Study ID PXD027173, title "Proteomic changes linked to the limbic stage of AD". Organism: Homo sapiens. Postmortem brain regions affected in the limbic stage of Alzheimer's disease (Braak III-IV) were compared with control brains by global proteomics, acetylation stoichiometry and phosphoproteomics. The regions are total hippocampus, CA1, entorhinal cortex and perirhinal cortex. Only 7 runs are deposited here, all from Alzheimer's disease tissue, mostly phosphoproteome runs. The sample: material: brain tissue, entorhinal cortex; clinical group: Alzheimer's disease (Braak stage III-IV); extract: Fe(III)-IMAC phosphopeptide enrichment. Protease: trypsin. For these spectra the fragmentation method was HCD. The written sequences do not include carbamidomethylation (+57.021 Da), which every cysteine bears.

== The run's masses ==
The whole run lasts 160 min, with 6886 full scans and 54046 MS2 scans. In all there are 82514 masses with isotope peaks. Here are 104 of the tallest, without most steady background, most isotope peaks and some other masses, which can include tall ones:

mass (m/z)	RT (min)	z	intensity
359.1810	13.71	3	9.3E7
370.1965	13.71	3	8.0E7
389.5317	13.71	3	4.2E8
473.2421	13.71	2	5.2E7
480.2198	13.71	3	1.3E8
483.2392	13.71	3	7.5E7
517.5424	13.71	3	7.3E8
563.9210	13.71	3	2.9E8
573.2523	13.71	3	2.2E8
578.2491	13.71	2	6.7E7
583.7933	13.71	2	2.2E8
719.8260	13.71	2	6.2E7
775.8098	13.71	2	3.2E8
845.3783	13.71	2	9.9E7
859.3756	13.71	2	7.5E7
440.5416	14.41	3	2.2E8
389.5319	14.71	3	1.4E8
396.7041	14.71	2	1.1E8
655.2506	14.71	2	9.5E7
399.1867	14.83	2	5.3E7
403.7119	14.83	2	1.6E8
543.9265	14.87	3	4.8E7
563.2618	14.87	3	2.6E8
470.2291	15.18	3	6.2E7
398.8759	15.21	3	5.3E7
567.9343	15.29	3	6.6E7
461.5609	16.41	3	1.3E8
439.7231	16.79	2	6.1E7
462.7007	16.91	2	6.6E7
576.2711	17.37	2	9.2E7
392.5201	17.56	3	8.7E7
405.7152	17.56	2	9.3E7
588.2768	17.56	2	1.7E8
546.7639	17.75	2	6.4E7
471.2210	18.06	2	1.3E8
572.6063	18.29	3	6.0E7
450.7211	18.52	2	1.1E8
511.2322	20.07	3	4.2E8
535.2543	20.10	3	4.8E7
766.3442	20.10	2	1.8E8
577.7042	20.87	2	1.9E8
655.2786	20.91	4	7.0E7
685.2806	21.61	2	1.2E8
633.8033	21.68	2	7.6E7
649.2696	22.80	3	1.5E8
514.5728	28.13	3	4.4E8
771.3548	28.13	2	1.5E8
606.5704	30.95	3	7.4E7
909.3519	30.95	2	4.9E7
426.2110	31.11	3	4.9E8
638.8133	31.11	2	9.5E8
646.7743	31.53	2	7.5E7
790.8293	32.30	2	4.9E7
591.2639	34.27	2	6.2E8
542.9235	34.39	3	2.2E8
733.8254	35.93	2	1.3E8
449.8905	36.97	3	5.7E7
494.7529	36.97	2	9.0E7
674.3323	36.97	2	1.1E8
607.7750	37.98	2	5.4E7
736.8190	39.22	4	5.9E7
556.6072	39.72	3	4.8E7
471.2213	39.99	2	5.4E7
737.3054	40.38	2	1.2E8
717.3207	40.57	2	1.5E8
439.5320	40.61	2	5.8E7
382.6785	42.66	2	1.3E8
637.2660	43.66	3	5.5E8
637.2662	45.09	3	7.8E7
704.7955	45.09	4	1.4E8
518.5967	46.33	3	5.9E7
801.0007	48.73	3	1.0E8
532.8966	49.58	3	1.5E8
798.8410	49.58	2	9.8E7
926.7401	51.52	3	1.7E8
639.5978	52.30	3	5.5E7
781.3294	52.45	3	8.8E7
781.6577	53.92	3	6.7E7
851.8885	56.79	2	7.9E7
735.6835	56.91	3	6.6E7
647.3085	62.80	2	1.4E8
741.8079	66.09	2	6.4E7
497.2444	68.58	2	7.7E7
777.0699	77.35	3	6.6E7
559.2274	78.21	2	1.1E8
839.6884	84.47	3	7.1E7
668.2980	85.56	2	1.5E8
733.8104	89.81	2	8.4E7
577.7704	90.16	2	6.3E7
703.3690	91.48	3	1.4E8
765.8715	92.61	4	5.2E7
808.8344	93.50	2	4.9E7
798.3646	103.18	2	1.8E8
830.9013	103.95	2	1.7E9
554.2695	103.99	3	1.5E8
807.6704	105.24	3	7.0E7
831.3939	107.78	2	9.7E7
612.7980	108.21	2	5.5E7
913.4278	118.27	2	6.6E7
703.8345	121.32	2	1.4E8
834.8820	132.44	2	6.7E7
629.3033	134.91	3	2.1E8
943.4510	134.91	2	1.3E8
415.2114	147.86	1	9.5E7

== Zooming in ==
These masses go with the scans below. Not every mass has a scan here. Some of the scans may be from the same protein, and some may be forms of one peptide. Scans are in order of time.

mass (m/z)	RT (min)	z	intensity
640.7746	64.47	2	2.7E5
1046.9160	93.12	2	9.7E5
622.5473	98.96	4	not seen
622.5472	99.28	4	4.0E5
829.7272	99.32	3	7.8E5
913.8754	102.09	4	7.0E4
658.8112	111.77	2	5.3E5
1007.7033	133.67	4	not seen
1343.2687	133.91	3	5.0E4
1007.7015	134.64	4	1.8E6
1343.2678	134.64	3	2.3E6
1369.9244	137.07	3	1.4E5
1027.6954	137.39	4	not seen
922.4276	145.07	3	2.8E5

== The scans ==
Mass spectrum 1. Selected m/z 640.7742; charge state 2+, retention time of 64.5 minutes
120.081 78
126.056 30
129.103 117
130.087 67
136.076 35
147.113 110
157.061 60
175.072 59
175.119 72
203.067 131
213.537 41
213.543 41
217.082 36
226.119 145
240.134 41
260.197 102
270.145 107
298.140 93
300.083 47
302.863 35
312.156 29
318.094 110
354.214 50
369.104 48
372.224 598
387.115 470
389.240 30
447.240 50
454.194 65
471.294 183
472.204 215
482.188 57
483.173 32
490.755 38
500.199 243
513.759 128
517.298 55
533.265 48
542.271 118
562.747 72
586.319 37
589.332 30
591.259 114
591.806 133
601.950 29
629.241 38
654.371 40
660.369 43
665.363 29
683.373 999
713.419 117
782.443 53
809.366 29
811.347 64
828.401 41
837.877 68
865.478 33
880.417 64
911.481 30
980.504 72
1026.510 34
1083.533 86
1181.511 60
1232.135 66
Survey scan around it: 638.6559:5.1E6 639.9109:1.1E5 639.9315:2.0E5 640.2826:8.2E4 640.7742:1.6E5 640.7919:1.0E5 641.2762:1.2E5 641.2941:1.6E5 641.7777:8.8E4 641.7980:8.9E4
Ion assignments:
| m/z | ion |
|---|---|
| 147.113 | y(1) +K |
| 372.224 | y(3) +PQ |
| 471.294 | y(4) +V |
| 586.319 | y(5) +D |
| 683.373 | y(6) +P |
| 203.067 | b(2) +SD |
| 318.094 | b(3) +D |
| 129.103 | y(1)-18 |
| 130.087 | y(1)-17 |
| 354.214 | y(3)-18 |
| 665.363 | y(6)-18 |
| 865.478 | y(8)-98 |
| 980.504 | y(9)-98 |
| 490.755 | y(9)-98^2 |
| 300.083 | b(3)-18 |
| 387.115 | b(4)-98 |
| 500.199 | b(5)-98 |
| 811.347 | b(8)-98 |
| 175.072 | a(2) |
| 226.119 | internal PQ |
| 312.156 | internal PDV |
Likeliest peptide: SDDS[+79.9663]IPDVPQK
Reliability: very strong
From: Reticulon-4 (RTN4, Q9NQC3)

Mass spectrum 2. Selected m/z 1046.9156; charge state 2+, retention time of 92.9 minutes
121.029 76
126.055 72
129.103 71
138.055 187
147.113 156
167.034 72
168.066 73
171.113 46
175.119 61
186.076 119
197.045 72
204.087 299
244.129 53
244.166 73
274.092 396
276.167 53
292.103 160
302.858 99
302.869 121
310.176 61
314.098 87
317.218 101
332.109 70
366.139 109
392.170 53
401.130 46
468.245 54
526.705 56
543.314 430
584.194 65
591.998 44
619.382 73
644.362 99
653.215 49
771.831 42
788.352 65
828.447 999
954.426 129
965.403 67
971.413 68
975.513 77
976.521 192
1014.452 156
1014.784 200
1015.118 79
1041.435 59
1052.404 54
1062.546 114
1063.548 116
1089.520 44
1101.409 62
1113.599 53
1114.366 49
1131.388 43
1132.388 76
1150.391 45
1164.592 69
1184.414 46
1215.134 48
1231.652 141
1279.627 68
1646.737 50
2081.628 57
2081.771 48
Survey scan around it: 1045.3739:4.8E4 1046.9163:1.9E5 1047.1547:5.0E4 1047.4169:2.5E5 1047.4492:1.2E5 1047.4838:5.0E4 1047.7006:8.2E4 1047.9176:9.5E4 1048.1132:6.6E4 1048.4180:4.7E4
Ion assignments:
| m/z | ion |
|---|---|
| 147.113 | y(1) +K |
| 317.218 | y(3) +GI |
| 543.314 | y(5) +PE |
| 644.362 | y(6) +T |
| 828.447 | y(8) +PS |
| 975.513 | y(9) +F |
| 1062.546 | y(10) +S |
| 332.109 | b(3) +DSE |
| 129.103 | y(1)-18 |
| 314.098 | b(3)-18 |
| 401.130 | b(4)-98 |
| 1063.548 | y(10) M+1 |
Likeliest peptide: DSES[+79.9663]SNDDTSFPSTPEGIK
Reliability: weak
Next best: DSESS[+79.9663]NDDTSFPSTPEGIK (very weak); DSESSNDDT[+79.9663]SFPSTPEGIK (very weak)
From: Reticulon-4 (RTN4, Q9NQC3)

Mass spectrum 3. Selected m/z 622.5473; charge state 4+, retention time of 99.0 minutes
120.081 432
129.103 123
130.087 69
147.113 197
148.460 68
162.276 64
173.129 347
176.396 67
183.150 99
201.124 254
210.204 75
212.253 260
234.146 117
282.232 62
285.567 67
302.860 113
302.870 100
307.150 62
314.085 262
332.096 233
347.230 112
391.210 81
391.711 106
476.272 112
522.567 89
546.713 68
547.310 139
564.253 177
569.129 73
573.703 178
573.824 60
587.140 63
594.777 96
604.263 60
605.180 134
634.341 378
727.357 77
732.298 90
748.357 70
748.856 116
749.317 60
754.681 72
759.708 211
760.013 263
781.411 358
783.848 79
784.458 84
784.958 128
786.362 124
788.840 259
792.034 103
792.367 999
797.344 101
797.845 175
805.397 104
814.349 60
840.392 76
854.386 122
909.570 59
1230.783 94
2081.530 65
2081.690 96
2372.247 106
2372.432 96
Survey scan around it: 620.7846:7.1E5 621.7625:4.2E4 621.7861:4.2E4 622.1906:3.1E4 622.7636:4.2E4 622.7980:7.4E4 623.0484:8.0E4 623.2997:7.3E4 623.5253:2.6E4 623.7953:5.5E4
Ion assignments:
| m/z | ion |
|---|---|
| 147.113 | y(1) +K |
| 234.146 | y(2) +S |
| 347.230 | y(3) +L |
| 476.272 | y(4) +E |
| 547.310 | y(5) +A |
| 634.341 | y(6) +S |
| 781.411 | y(7) +F |
| 391.210 | y(7)^2 |
| 792.034 | y(21)^3 |
| 797.344 | b(14)^2 |
| 129.103 | y(1)-18 |
| 130.087 | y(1)-17 |
| 748.357 | b(14)-98^2 |
| 183.150 | a(2) |
| 120.081 | immonium F |
| 748.856 | b(14)-98^2 M+1 |
| 797.845 | b(14)^2 M+1 |
Likeliest peptide: LPSDTEKEDRS[+79.9663]PSAIFSAELSK
Reliability: weak
Next best: LPS[+79.9663]DTEKEDRSPSAIFSAELSK (very weak); LPSDTEKEDRSPS[+79.9663]AIFSAELSK (very weak); LPSDT[+79.9663]EKEDRSPSAIFSAELSK (very weak)
From: Reticulon-4 (RTN4, Q9NQC3)

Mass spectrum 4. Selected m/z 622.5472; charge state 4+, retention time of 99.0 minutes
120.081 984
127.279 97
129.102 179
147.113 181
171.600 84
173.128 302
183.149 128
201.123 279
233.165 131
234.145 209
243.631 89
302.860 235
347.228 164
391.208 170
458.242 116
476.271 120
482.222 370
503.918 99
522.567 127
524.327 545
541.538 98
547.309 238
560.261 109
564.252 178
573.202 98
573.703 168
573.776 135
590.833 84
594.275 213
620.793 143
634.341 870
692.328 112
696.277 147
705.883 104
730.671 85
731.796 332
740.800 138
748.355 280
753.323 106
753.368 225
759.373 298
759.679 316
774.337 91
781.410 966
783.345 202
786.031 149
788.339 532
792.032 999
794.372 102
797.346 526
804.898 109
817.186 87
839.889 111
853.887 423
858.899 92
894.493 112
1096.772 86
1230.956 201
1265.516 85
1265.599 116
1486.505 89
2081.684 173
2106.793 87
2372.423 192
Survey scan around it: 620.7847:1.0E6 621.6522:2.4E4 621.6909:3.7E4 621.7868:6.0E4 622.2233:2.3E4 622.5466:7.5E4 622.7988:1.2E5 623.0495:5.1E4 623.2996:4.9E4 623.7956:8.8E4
Ion assignments:
| m/z | ion |
|---|---|
| 147.113 | y(1) +K |
| 234.145 | y(2) +S |
| 347.228 | y(3) +L |
| 476.271 | y(4) +E |
| 547.309 | y(5) +A |
| 634.341 | y(6) +S |
| 781.410 | y(7) +F |
| 391.208 | y(7)^2 |
| 894.493 | y(8) +I |
| 794.372 | y(14)^2 |
| 858.899 | y(15)^2 +E |
| 692.328 | y(18)^3 +TEK |
| 730.671 | y(19)^3 +D |
| 759.679 | y(20)^3 +S |
| 792.032 | y(21)^3 +P |
| 594.275 | y(21)^4 |
| 797.346 | b(14)^2 |
| 853.887 | b(15)^2 +I |
| 129.102 | y(1)-18 |
| 620.793 | b(11)-98^2 |
| 748.355 | b(14)-98^2 |
| 788.339 | b(14)-18^2 |
| 804.898 | b(15)-98^2 |
| 183.149 | a(2) |
| 173.128 | internal LS-28 |
| 201.123 | internal LS |
| 120.081 | immonium F |
Likeliest peptide: LPSDTEKEDRS[+79.9663]PSAIFSAELSK
Reliability: strong
From: Reticulon-4 (RTN4, Q9NQC3)

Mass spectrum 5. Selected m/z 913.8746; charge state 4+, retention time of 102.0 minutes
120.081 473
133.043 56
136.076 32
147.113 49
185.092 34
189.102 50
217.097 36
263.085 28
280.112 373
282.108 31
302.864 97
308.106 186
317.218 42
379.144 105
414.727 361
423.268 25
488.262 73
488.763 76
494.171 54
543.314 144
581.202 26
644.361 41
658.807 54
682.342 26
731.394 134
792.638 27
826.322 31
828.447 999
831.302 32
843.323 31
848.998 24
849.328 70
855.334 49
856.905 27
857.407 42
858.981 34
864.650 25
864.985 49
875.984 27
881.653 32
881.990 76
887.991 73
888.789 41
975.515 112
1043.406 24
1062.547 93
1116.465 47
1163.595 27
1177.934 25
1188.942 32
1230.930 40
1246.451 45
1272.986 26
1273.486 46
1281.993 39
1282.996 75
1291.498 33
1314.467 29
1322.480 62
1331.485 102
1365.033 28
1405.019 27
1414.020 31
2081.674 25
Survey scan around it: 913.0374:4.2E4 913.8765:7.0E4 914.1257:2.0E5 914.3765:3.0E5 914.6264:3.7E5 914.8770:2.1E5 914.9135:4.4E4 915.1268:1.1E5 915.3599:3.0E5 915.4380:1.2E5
Ion assignments:
| m/z | ion |
|---|---|
| 147.113 | y(1) +K |
| 317.218 | y(3) +GI |
| 543.314 | y(5) +PE |
| 644.361 | y(6) +T |
| 731.394 | y(7) +S |
| 828.447 | y(8) +P |
| 414.727 | y(8)^2 |
| 975.515 | y(9) +F |
| 488.262 | y(9)^2 |
| 1062.547 | y(10) +S |
| 1163.595 | y(11) +T |
| 308.106 | b(2) +CF |
| 379.144 | b(3) +A |
| 494.171 | b(4) +D |
| 581.202 | b(5) +S |
| 133.043 | a(1) |
| 280.112 | a(2) |
| 185.092 | internal PS |
| 120.081 | immonium F |
| 488.763 | y(9)^2 M+1 |
Likeliest peptide: CFADSLEQTNHEKDSES[+79.9663]SNDDTSFPSTPEGIK
Reliability: very weak
Next best: CFADSLEQTNHEKDS[+79.9663]ESSNDDTSFPSTPEGIK (very weak); CFADSLEQTNHEKDSESS[+79.9663]NDDTSFPSTPEGIK (very weak); CFADSLEQT[+79.9663]NHEKDSESSNDDTSFPSTPEGIK (very weak)
From: Reticulon-4 (RTN4, Q9NQC3)

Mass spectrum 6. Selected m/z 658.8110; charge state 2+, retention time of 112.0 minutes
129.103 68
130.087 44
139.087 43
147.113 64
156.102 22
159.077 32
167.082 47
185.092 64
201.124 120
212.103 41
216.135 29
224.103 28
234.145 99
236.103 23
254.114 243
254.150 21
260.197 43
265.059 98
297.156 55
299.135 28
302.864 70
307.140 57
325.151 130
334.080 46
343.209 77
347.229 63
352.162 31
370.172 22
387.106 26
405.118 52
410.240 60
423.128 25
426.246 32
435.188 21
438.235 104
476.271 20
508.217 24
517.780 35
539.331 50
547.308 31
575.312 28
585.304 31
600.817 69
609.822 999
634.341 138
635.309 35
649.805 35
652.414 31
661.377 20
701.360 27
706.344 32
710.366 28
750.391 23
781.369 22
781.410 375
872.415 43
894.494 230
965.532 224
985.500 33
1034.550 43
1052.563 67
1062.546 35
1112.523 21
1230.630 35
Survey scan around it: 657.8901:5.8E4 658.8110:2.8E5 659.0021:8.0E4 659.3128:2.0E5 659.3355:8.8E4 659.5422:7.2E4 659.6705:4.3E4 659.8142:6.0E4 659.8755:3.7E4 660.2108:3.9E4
Compared with scan 4, this peptide measures about 1170.55 Da lighter. Shared peaks include scan 4's y(1), y(2), y(3), y(4), y(5), y(6), y(7) and y(8).
Ion assignments:
| m/z | ion |
|---|---|
| 147.113 | y(1) +K |
| 234.145 | y(2) +S |
| 347.229 | y(3) +L |
| 476.271 | y(4) +E |
| 547.308 | y(5) +A |
| 634.341 | y(6) +S |
| 781.410 | y(7) +F |
| 894.494 | y(8) +I |
| 965.532 | y(9) +A |
| 1052.563 | y(10) +S |
| 575.312 | y(11)^2 +P |
| 265.059 | b(2) +S[+79.9663]P |
| 423.128 | b(4) +SA |
| 129.103 | y(1)-18 |
| 130.087 | y(1)-17 |
| 216.135 | y(2)-18 |
| 1034.550 | y(10)-18 |
| 517.780 | y(10)-18^2 |
| 167.082 | b(2)-98 |
| 254.114 | b(3)-98 |
| 334.080 | b(3)-18 |
| 325.151 | b(4)-98 |
| 405.118 | b(4)-18 |
| 438.235 | b(5)-98 |
| 585.304 | b(6)-98 |
| 872.415 | b(9)-98 |
| 985.500 | b(10)-98 |
| 609.822 | parent-98^2 |
| 649.805 | parent-18^2 |
| 159.077 | internal SA |
| 185.092 | internal PS |
| 201.124 | internal LS |
| 435.188 | internal FSAE |
Likeliest peptide: S[+79.9663]PSAIFSAELSK
Reliability: very strong
From: Reticulon-4 (RTN4, Q9NQC3)

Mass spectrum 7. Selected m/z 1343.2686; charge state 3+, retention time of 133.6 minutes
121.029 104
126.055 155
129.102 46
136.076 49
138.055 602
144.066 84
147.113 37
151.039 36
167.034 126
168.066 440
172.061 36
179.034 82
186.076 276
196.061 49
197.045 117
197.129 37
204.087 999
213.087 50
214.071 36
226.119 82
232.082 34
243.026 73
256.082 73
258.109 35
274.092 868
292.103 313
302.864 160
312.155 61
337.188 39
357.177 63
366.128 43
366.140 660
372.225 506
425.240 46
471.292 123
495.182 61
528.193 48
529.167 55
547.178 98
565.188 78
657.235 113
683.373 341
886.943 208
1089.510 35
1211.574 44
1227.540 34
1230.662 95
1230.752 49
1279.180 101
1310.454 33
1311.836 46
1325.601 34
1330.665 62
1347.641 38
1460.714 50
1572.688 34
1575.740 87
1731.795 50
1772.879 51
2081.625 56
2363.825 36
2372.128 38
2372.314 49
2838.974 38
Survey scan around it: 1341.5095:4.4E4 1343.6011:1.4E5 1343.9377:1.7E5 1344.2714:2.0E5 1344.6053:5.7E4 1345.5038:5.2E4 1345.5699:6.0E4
Relative to scan 1, the neutral mass is about 2747.25 Da heavier. Shared peaks include that scan's y(1), y(3), y(4) and y(6).
Ion assignments:
| m/z | ion |
|---|---|
| 147.113 | y(1) +K |
| 372.225 | y(3) +PQ |
| 471.292 | y(4) +V |
| 683.373 | y(6) +PD |
| 1347.641 | y(12) |
| 1227.540 | y(22)^2 |
| 357.177 | b(3) +VEQ |
| 1330.665 | b(12) |
| 129.102 | y(1)-18 |
Likeliest peptide: VEQPVPDHSELVEDSS[+79.9663]PDSEPVDLFSDDSIPDVPQK
Reliability: weak
Next best: VEQPVPDHSELVEDSSPDS[+79.9663]EPVDLFSDDSIPDVPQK (very weak); VEQPVPDHSELVEDS[+79.9663]SPDSEPVDLFSDDSIPDVPQK (very weak)
From: Reticulon-4 (RTN4, Q9NQC3)

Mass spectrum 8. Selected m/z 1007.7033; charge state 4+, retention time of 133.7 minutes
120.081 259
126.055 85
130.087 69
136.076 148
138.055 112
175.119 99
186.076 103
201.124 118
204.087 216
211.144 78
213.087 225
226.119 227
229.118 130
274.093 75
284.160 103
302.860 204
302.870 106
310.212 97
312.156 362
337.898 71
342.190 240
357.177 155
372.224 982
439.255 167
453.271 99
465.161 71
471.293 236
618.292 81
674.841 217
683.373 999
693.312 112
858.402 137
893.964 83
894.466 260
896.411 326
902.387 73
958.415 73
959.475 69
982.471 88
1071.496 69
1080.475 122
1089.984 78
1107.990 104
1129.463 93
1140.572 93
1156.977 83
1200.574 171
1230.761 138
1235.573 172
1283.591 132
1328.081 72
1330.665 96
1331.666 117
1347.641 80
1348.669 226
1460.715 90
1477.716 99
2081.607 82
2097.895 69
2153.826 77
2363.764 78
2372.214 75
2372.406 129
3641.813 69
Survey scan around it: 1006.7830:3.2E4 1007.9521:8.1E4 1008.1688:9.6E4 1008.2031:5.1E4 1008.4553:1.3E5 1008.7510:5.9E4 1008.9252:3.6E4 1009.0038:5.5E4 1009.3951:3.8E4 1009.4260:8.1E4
Compared with scan 1, the neutral mass is about 2747.25 Da heavier. The peaks in common include scan 1's y(3), y(4) and y(6).
Ion assignments:
| m/z | ion |
|---|---|
| 372.224 | y(3) +PQK |
| 471.293 | y(4) +V |
| 683.373 | y(6) +PD |
| 342.190 | y(6)^2 |
| 1200.574 | y(11) |
| 1347.641 | y(12) +F |
| 1460.715 | y(13) +L |
| 229.118 | b(2) +VE |
| 357.177 | b(3) +Q |
| 1330.665 | b(12) |
| 130.087 | y(1)-17 |
| 201.124 | a(2) |
| 312.156 | internal VPD |
| 465.161 | internal FSDD |
| 120.081 | immonium F |
| 1331.666 | b(12) M+1 |
Likeliest peptide: VEQPVPDHSELVEDSS[+79.9663]PDSEPVDLFSDDSIPDVPQK
Reliability: weak
Next best: VEQPVPDHSELVEDS[+79.9663]SPDSEPVDLFSDDSIPDVPQK (very weak); VEQPVPDHSELVEDSSPDS[+79.9663]EPVDLFSDDSIPDVPQK (very weak)
From: Reticulon-4 (RTN4, Q9NQC3)

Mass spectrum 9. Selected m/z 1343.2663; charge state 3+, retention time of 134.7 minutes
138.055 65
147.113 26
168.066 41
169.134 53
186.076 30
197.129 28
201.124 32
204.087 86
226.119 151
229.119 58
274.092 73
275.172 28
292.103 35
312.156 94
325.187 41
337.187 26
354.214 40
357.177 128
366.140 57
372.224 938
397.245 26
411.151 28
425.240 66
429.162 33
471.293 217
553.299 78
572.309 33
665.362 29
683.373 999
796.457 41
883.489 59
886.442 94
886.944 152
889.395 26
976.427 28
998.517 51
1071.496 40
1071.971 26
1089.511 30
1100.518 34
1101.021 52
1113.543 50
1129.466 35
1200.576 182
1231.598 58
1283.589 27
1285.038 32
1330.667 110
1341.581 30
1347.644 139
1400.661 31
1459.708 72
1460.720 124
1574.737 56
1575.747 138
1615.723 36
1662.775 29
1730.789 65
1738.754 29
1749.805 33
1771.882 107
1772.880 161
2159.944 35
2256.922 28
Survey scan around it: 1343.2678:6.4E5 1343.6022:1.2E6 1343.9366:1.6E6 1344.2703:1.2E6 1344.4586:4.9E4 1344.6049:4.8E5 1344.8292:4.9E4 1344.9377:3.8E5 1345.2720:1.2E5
Relative to scan 1, this peptide measures about 2747.24 Da heavier. The peaks in common include scan 1's y(1), y(3), y(4) and y(6).
Ion assignments:
| m/z | ion |
|---|---|
| 147.113 | y(1) +K |
| 275.172 | y(2) +Q |
| 372.224 | y(3) +P |
| 471.293 | y(4) +V |
| 683.373 | y(6) +PD |
| 796.457 | y(7) +I |
| 883.489 | y(8) +S |
| 998.517 | y(9) +D |
| 1113.543 | y(10) +D |
| 1200.576 | y(11) +S |
| 1347.644 | y(12) +F |
| 1460.720 | y(13) +L |
| 1575.747 | y(14) +D |
| 1771.882 | y(16) +PV |
| 886.442 | y(16)^2 |
| 1100.518 | y(20)^2 |
| 1285.038 | y(23)^2 +DSS[+79.9663] |
| 229.119 | b(2) +VE |
| 357.177 | b(3) +Q |
| 553.299 | b(5) +PV |
| 1231.598 | b(11) |
| 1330.667 | b(12) +V |
| 1459.708 | b(13) +E |
| 1574.737 | b(14) +D |
| 2256.922 | b(20) |
| 354.214 | y(3)-18 |
| 665.362 | y(6)-18 |
| 1730.789 | b(16)-98 |
| 201.124 | a(2) |
| 169.134 | internal PV-28 |
| 197.129 | internal PV |
| 226.119 | internal QP |
| 312.156 | internal VPD |
| 325.187 | internal QPV |
| 425.240 | internal PVDL |
| 429.162 | internal PDSE |
| 572.309 | internal PVDLF |
| 886.944 | y(16)^2 M+1 |
| 1101.021 | y(20)^2 M+1 |
| 1772.880 | y(16) M+1 |
Likeliest peptide: VEQPVPDHSELVEDSS[+79.9663]PDSEPVDLFSDDSIPDVPQK
Reliability: moderate
Next best: VEQPVPDHSELVEDS[+79.9663]SPDSEPVDLFSDDSIPDVPQK (very weak)
From: Reticulon-4 (RTN4, Q9NQC3)

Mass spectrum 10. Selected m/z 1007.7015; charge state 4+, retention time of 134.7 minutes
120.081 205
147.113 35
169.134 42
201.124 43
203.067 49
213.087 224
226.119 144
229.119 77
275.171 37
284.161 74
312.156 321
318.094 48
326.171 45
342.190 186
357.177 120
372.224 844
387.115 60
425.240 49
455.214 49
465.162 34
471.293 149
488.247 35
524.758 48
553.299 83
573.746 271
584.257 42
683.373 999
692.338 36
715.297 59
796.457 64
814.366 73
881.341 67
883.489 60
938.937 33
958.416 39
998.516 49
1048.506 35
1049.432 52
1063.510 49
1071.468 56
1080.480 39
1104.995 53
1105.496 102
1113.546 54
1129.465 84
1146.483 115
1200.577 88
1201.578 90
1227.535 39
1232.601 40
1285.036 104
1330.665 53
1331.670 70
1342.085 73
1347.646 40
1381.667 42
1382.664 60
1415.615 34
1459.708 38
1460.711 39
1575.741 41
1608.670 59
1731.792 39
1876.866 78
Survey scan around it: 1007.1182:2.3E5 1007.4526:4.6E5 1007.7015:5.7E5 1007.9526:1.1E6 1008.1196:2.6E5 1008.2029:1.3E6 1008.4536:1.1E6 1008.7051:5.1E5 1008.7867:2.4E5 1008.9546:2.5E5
Against scan 1, the neutral mass is about 2747.24 Da heavier. Recurring here: that scan's y(1), y(3), y(4) and y(6).
Ion assignments:
| m/z | ion |
|---|---|
| 147.113 | y(1) +K |
| 275.171 | y(2) +Q |
| 372.224 | y(3) +P |
| 471.293 | y(4) +V |
| 683.373 | y(6) +PD |
| 342.190 | y(6)^2 |
| 796.457 | y(7) +I |
| 883.489 | y(8) +S |
| 998.516 | y(9) +D |
| 1113.546 | y(10) +D |
| 1200.577 | y(11) +S |
| 1347.646 | y(12) +F |
| 1575.741 | y(14) +DL |
| 1227.535 | y(22)^2 |
| 1285.036 | y(23)^2 +D |
| 229.119 | b(2) +VE |
| 357.177 | b(3) +Q |
| 553.299 | b(5) +PV |
| 1330.665 | b(12) |
| 1459.708 | b(13) +E |
| 201.124 | a(2) |
| 203.067 | internal DS |
| 213.087 | internal PD |
| 226.119 | internal QP |
| 312.156 | internal VPD |
| 318.094 | internal SDD |
| 326.171 | internal EPV |
| 425.240 | internal PVDL |
| 465.162 | internal FSDD |
| 120.081 | immonium F |
| 1201.578 | y(11) M+1 |
| 1331.670 | b(12) M+1 |
| 1460.711 | b(13) M+1 |
Likeliest peptide: VEQPVPDHSELVEDSS[+79.9663]PDSEPVDLFSDDSIPDVPQK
Reliability: moderate
Next best: VEQPVPDHSELVEDSSPDS[+79.9663]EPVDLFSDDSIPDVPQK (very weak); VEQPVPDHSELVEDS[+79.9663]SPDSEPVDLFSDDSIPDVPQK (very weak)
From: Reticulon-4 (RTN4, Q9NQC3)

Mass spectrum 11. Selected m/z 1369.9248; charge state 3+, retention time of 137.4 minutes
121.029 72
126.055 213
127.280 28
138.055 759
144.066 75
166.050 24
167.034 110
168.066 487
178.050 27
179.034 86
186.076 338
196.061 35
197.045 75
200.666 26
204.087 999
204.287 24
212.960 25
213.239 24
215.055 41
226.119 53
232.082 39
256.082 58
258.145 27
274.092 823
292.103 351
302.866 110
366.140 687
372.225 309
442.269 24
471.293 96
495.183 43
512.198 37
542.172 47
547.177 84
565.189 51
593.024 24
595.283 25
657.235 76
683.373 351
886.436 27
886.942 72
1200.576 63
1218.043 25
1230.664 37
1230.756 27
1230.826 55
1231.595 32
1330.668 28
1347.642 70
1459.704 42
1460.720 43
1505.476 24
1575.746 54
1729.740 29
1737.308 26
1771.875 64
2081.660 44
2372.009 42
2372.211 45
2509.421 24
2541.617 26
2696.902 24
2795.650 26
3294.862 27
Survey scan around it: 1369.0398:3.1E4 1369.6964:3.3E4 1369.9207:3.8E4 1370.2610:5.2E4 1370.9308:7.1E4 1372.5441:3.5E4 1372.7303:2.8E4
Ion assignments:
| m/z | ion |
|---|---|
| 372.225 | y(3) +PQK |
| 471.293 | y(4) +V |
| 683.373 | y(6) +PD |
| 1200.576 | y(11) |
| 1347.642 | y(12) +F |
| 1460.720 | y(13) +L |
| 1575.746 | y(14) +D |
| 1771.875 | y(16) +PV |
| 886.436 | y(16)^2 |
| 1231.595 | b(11) |
| 1330.668 | b(12) +V |
| 1459.704 | b(13) +E |
| 258.145 | y(2)-17 |
Likeliest peptide: VEQPVPDHSELVEDSS[+79.9663]PDS[+79.9663]EPVDLFSDDSIPDVPQK
Reliability: weak
Next best: VEQPVPDHSELVEDS[+79.9663]S[+79.9663]PDSEPVDLFSDDSIPDVPQK (very weak); VEQPVPDHSELVEDS[+79.9663]SPDS[+79.9663]EPVDLFSDDSIPDVPQK (very weak)
From: Reticulon-4 (RTN4, Q9NQC3)

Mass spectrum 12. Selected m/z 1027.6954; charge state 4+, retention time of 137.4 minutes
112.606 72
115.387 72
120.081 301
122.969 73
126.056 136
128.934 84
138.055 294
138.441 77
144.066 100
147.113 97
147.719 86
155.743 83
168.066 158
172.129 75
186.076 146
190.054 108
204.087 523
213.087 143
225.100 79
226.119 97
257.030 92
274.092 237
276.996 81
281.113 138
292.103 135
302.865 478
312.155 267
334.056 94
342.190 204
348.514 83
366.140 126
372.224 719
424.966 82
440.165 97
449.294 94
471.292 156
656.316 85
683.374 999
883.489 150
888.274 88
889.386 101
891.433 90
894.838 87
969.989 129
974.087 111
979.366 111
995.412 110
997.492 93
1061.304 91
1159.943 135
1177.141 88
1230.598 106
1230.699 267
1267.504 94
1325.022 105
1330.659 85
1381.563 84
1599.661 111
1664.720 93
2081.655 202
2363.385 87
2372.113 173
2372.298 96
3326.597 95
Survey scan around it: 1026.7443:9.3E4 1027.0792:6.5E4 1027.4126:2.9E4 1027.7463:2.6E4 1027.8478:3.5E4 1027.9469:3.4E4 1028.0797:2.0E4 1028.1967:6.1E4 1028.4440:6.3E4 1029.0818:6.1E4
Ion assignments:
| m/z | ion |
|---|---|
| 147.113 | y(1) +K |
| 372.224 | y(3) +PQ |
| 471.292 | y(4) +V |
| 683.374 | y(6) +PD |
| 342.190 | y(6)^2 |
| 883.489 | y(8) +SI |
| 1267.504 | y(22)^2 |
| 1325.022 | y(23)^2 +D |
| 1330.659 | b(12) |
| 312.155 | internal VPD |
| 120.081 | immonium F |
Likeliest peptide: VEQPVPDHSELVEDSS[+79.9663]PDSEPVDLFS[+79.9663]DDSIPDVPQK
Reliability: very weak
Next best: VEQPVPDHSELVEDSS[+79.9663]PDS[+79.9663]EPVDLFSDDSIPDVPQK (very weak); VEQPVPDHSELVEDS[+79.9663]S[+79.9663]PDSEPVDLFSDDSIPDVPQK (very weak); VEQPVPDHSELVEDSSPDS[+79.9663]EPVDLFS[+79.9663]DDSIPDVPQK (very weak)
From: Reticulon-4 (RTN4, Q9NQC3), if the peptide is right

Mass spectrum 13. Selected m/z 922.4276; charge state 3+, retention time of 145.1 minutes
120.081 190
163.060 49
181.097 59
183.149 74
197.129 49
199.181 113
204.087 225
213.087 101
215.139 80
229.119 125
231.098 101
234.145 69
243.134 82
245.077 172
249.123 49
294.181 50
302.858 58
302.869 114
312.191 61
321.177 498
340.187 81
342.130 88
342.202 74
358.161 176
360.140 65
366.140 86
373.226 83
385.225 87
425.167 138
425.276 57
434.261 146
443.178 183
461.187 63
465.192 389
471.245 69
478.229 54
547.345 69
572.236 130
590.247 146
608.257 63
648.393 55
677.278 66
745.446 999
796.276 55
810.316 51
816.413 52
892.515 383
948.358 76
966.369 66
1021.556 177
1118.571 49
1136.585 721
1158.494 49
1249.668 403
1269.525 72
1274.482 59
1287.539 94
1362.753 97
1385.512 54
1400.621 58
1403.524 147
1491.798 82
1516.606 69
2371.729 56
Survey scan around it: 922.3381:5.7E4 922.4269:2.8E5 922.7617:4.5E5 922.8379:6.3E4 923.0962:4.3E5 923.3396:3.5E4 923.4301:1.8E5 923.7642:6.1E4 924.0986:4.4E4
Ion assignments:
| m/z | ion |
|---|---|
| 234.145 | y(2) +SK |
| 321.177 | y(3) +S |
| 434.261 | y(4) +I |
| 547.345 | y(5) +L |
| 648.393 | y(6) +T |
| 745.446 | y(7) +P |
| 373.226 | y(7)^2 |
| 892.515 | y(8) +F |
| 1021.556 | y(9) +E |
| 1136.585 | y(10) +D |
| 1249.668 | y(11) +I |
| 1362.753 | y(12) +I |
| 1491.798 | y(13) +E |
| 231.098 | b(2) +ET |
| 360.140 | b(3) +E |
| 461.187 | b(4) +T |
| 608.257 | b(5) +F |
| 810.316 | b(7) +SD |
| 1274.482 | b(11) |
| 1403.524 | b(12) +E |
| 1516.606 | b(13) +I |
| 1118.571 | y(10)-18 |
| 213.087 | b(2)-18 |
| 342.130 | b(3)-18 |
| 443.178 | b(4)-18 |
| 590.247 | b(5)-18 |
| 677.278 | b(6)-18 |
| 966.369 | b(9)-98 |
| 1385.512 | b(12)-18 |
| 197.129 | internal TL-18 |
| 215.139 | internal TL |
| 229.119 | internal ID |
| 243.134 | internal IE |
| 245.077 | internal DE |
| 249.123 | internal TF |
| 294.181 | internal PTL-18 |
| 312.191 | internal PTL |
| 340.187 | internal PIE |
| 342.202 | internal IID |
| 358.161 | internal IDE |
| 425.276 | internal PTLI |
| 471.245 | internal EIID |
| 120.081 | immonium F |
Likeliest peptide: ETETFSDSS[+79.9663]PIEIIDEFPTLISSK
Reliability: moderate
Next best: ETETFSDS[+79.9663]SPIEIIDEFPTLISSK (very weak)
From: Reticulon-4 (RTN4, Q9NQC3)

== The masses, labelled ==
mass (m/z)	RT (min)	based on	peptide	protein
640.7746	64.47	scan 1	SDDS[+79.9663]IPDVPQK	RTN4
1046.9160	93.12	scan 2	DSES[+79.9663]SNDDTSFPSTPEGIK (site uncertain)	RTN4
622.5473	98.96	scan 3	LPSDTEKEDRS[+79.9663]PSAIFSAELSK (site uncertain)	RTN4
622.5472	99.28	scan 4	LPSDTEKEDRS[+79.9663]PSAIFSAELSK	RTN4
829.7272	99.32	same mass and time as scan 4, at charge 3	LPSDTEKEDRS[+79.9663]PSAIFSAELSK	RTN4
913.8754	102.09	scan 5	CFADSLEQTNHEKDSES[+79.9663]SNDDTSFPSTPEGIK (site uncertain)	RTN4
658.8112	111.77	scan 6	S[+79.9663]PSAIFSAELSK	RTN4
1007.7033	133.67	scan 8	VEQPVPDHSELVEDSS[+79.9663]PDSEPVDLFSDDSIPDVPQK (site uncertain)	RTN4
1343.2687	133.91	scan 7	VEQPVPDHSELVEDSS[+79.9663]PDSEPVDLFSDDSIPDVPQK (site uncertain)	RTN4
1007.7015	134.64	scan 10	VEQPVPDHSELVEDSS[+79.9663]PDSEPVDLFSDDSIPDVPQK (site uncertain)	RTN4
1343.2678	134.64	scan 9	VEQPVPDHSELVEDSS[+79.9663]PDSEPVDLFSDDSIPDVPQK (site uncertain)	RTN4
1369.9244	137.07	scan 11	VEQPVPDHSELVEDSS[+79.9663]PDS[+79.9663]EPVDLFSDDSIPDVPQK (site uncertain)	RTN4
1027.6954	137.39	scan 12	VEQPVPDHSELVEDSS[+79.9663]PDSEPVDLFS[+79.9663]DDSIPDVPQK (only a guess)	RTN4, if the peptide is right
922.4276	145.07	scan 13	ETETFSDSS[+79.9663]PIEIIDEFPTLISSK (site uncertain)	RTN4

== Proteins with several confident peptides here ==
- Scans 1, 2, 3, 4, 5, 6, 7, 8, 9, 10, 11 and 13: 7 peptides of Reticulon-4 (RTN4, Q9NQC3). These scans cover residues 424-455, 724-759, 855-878 and 981-1002 of its 1192 residues. Scan 12 may belong here too.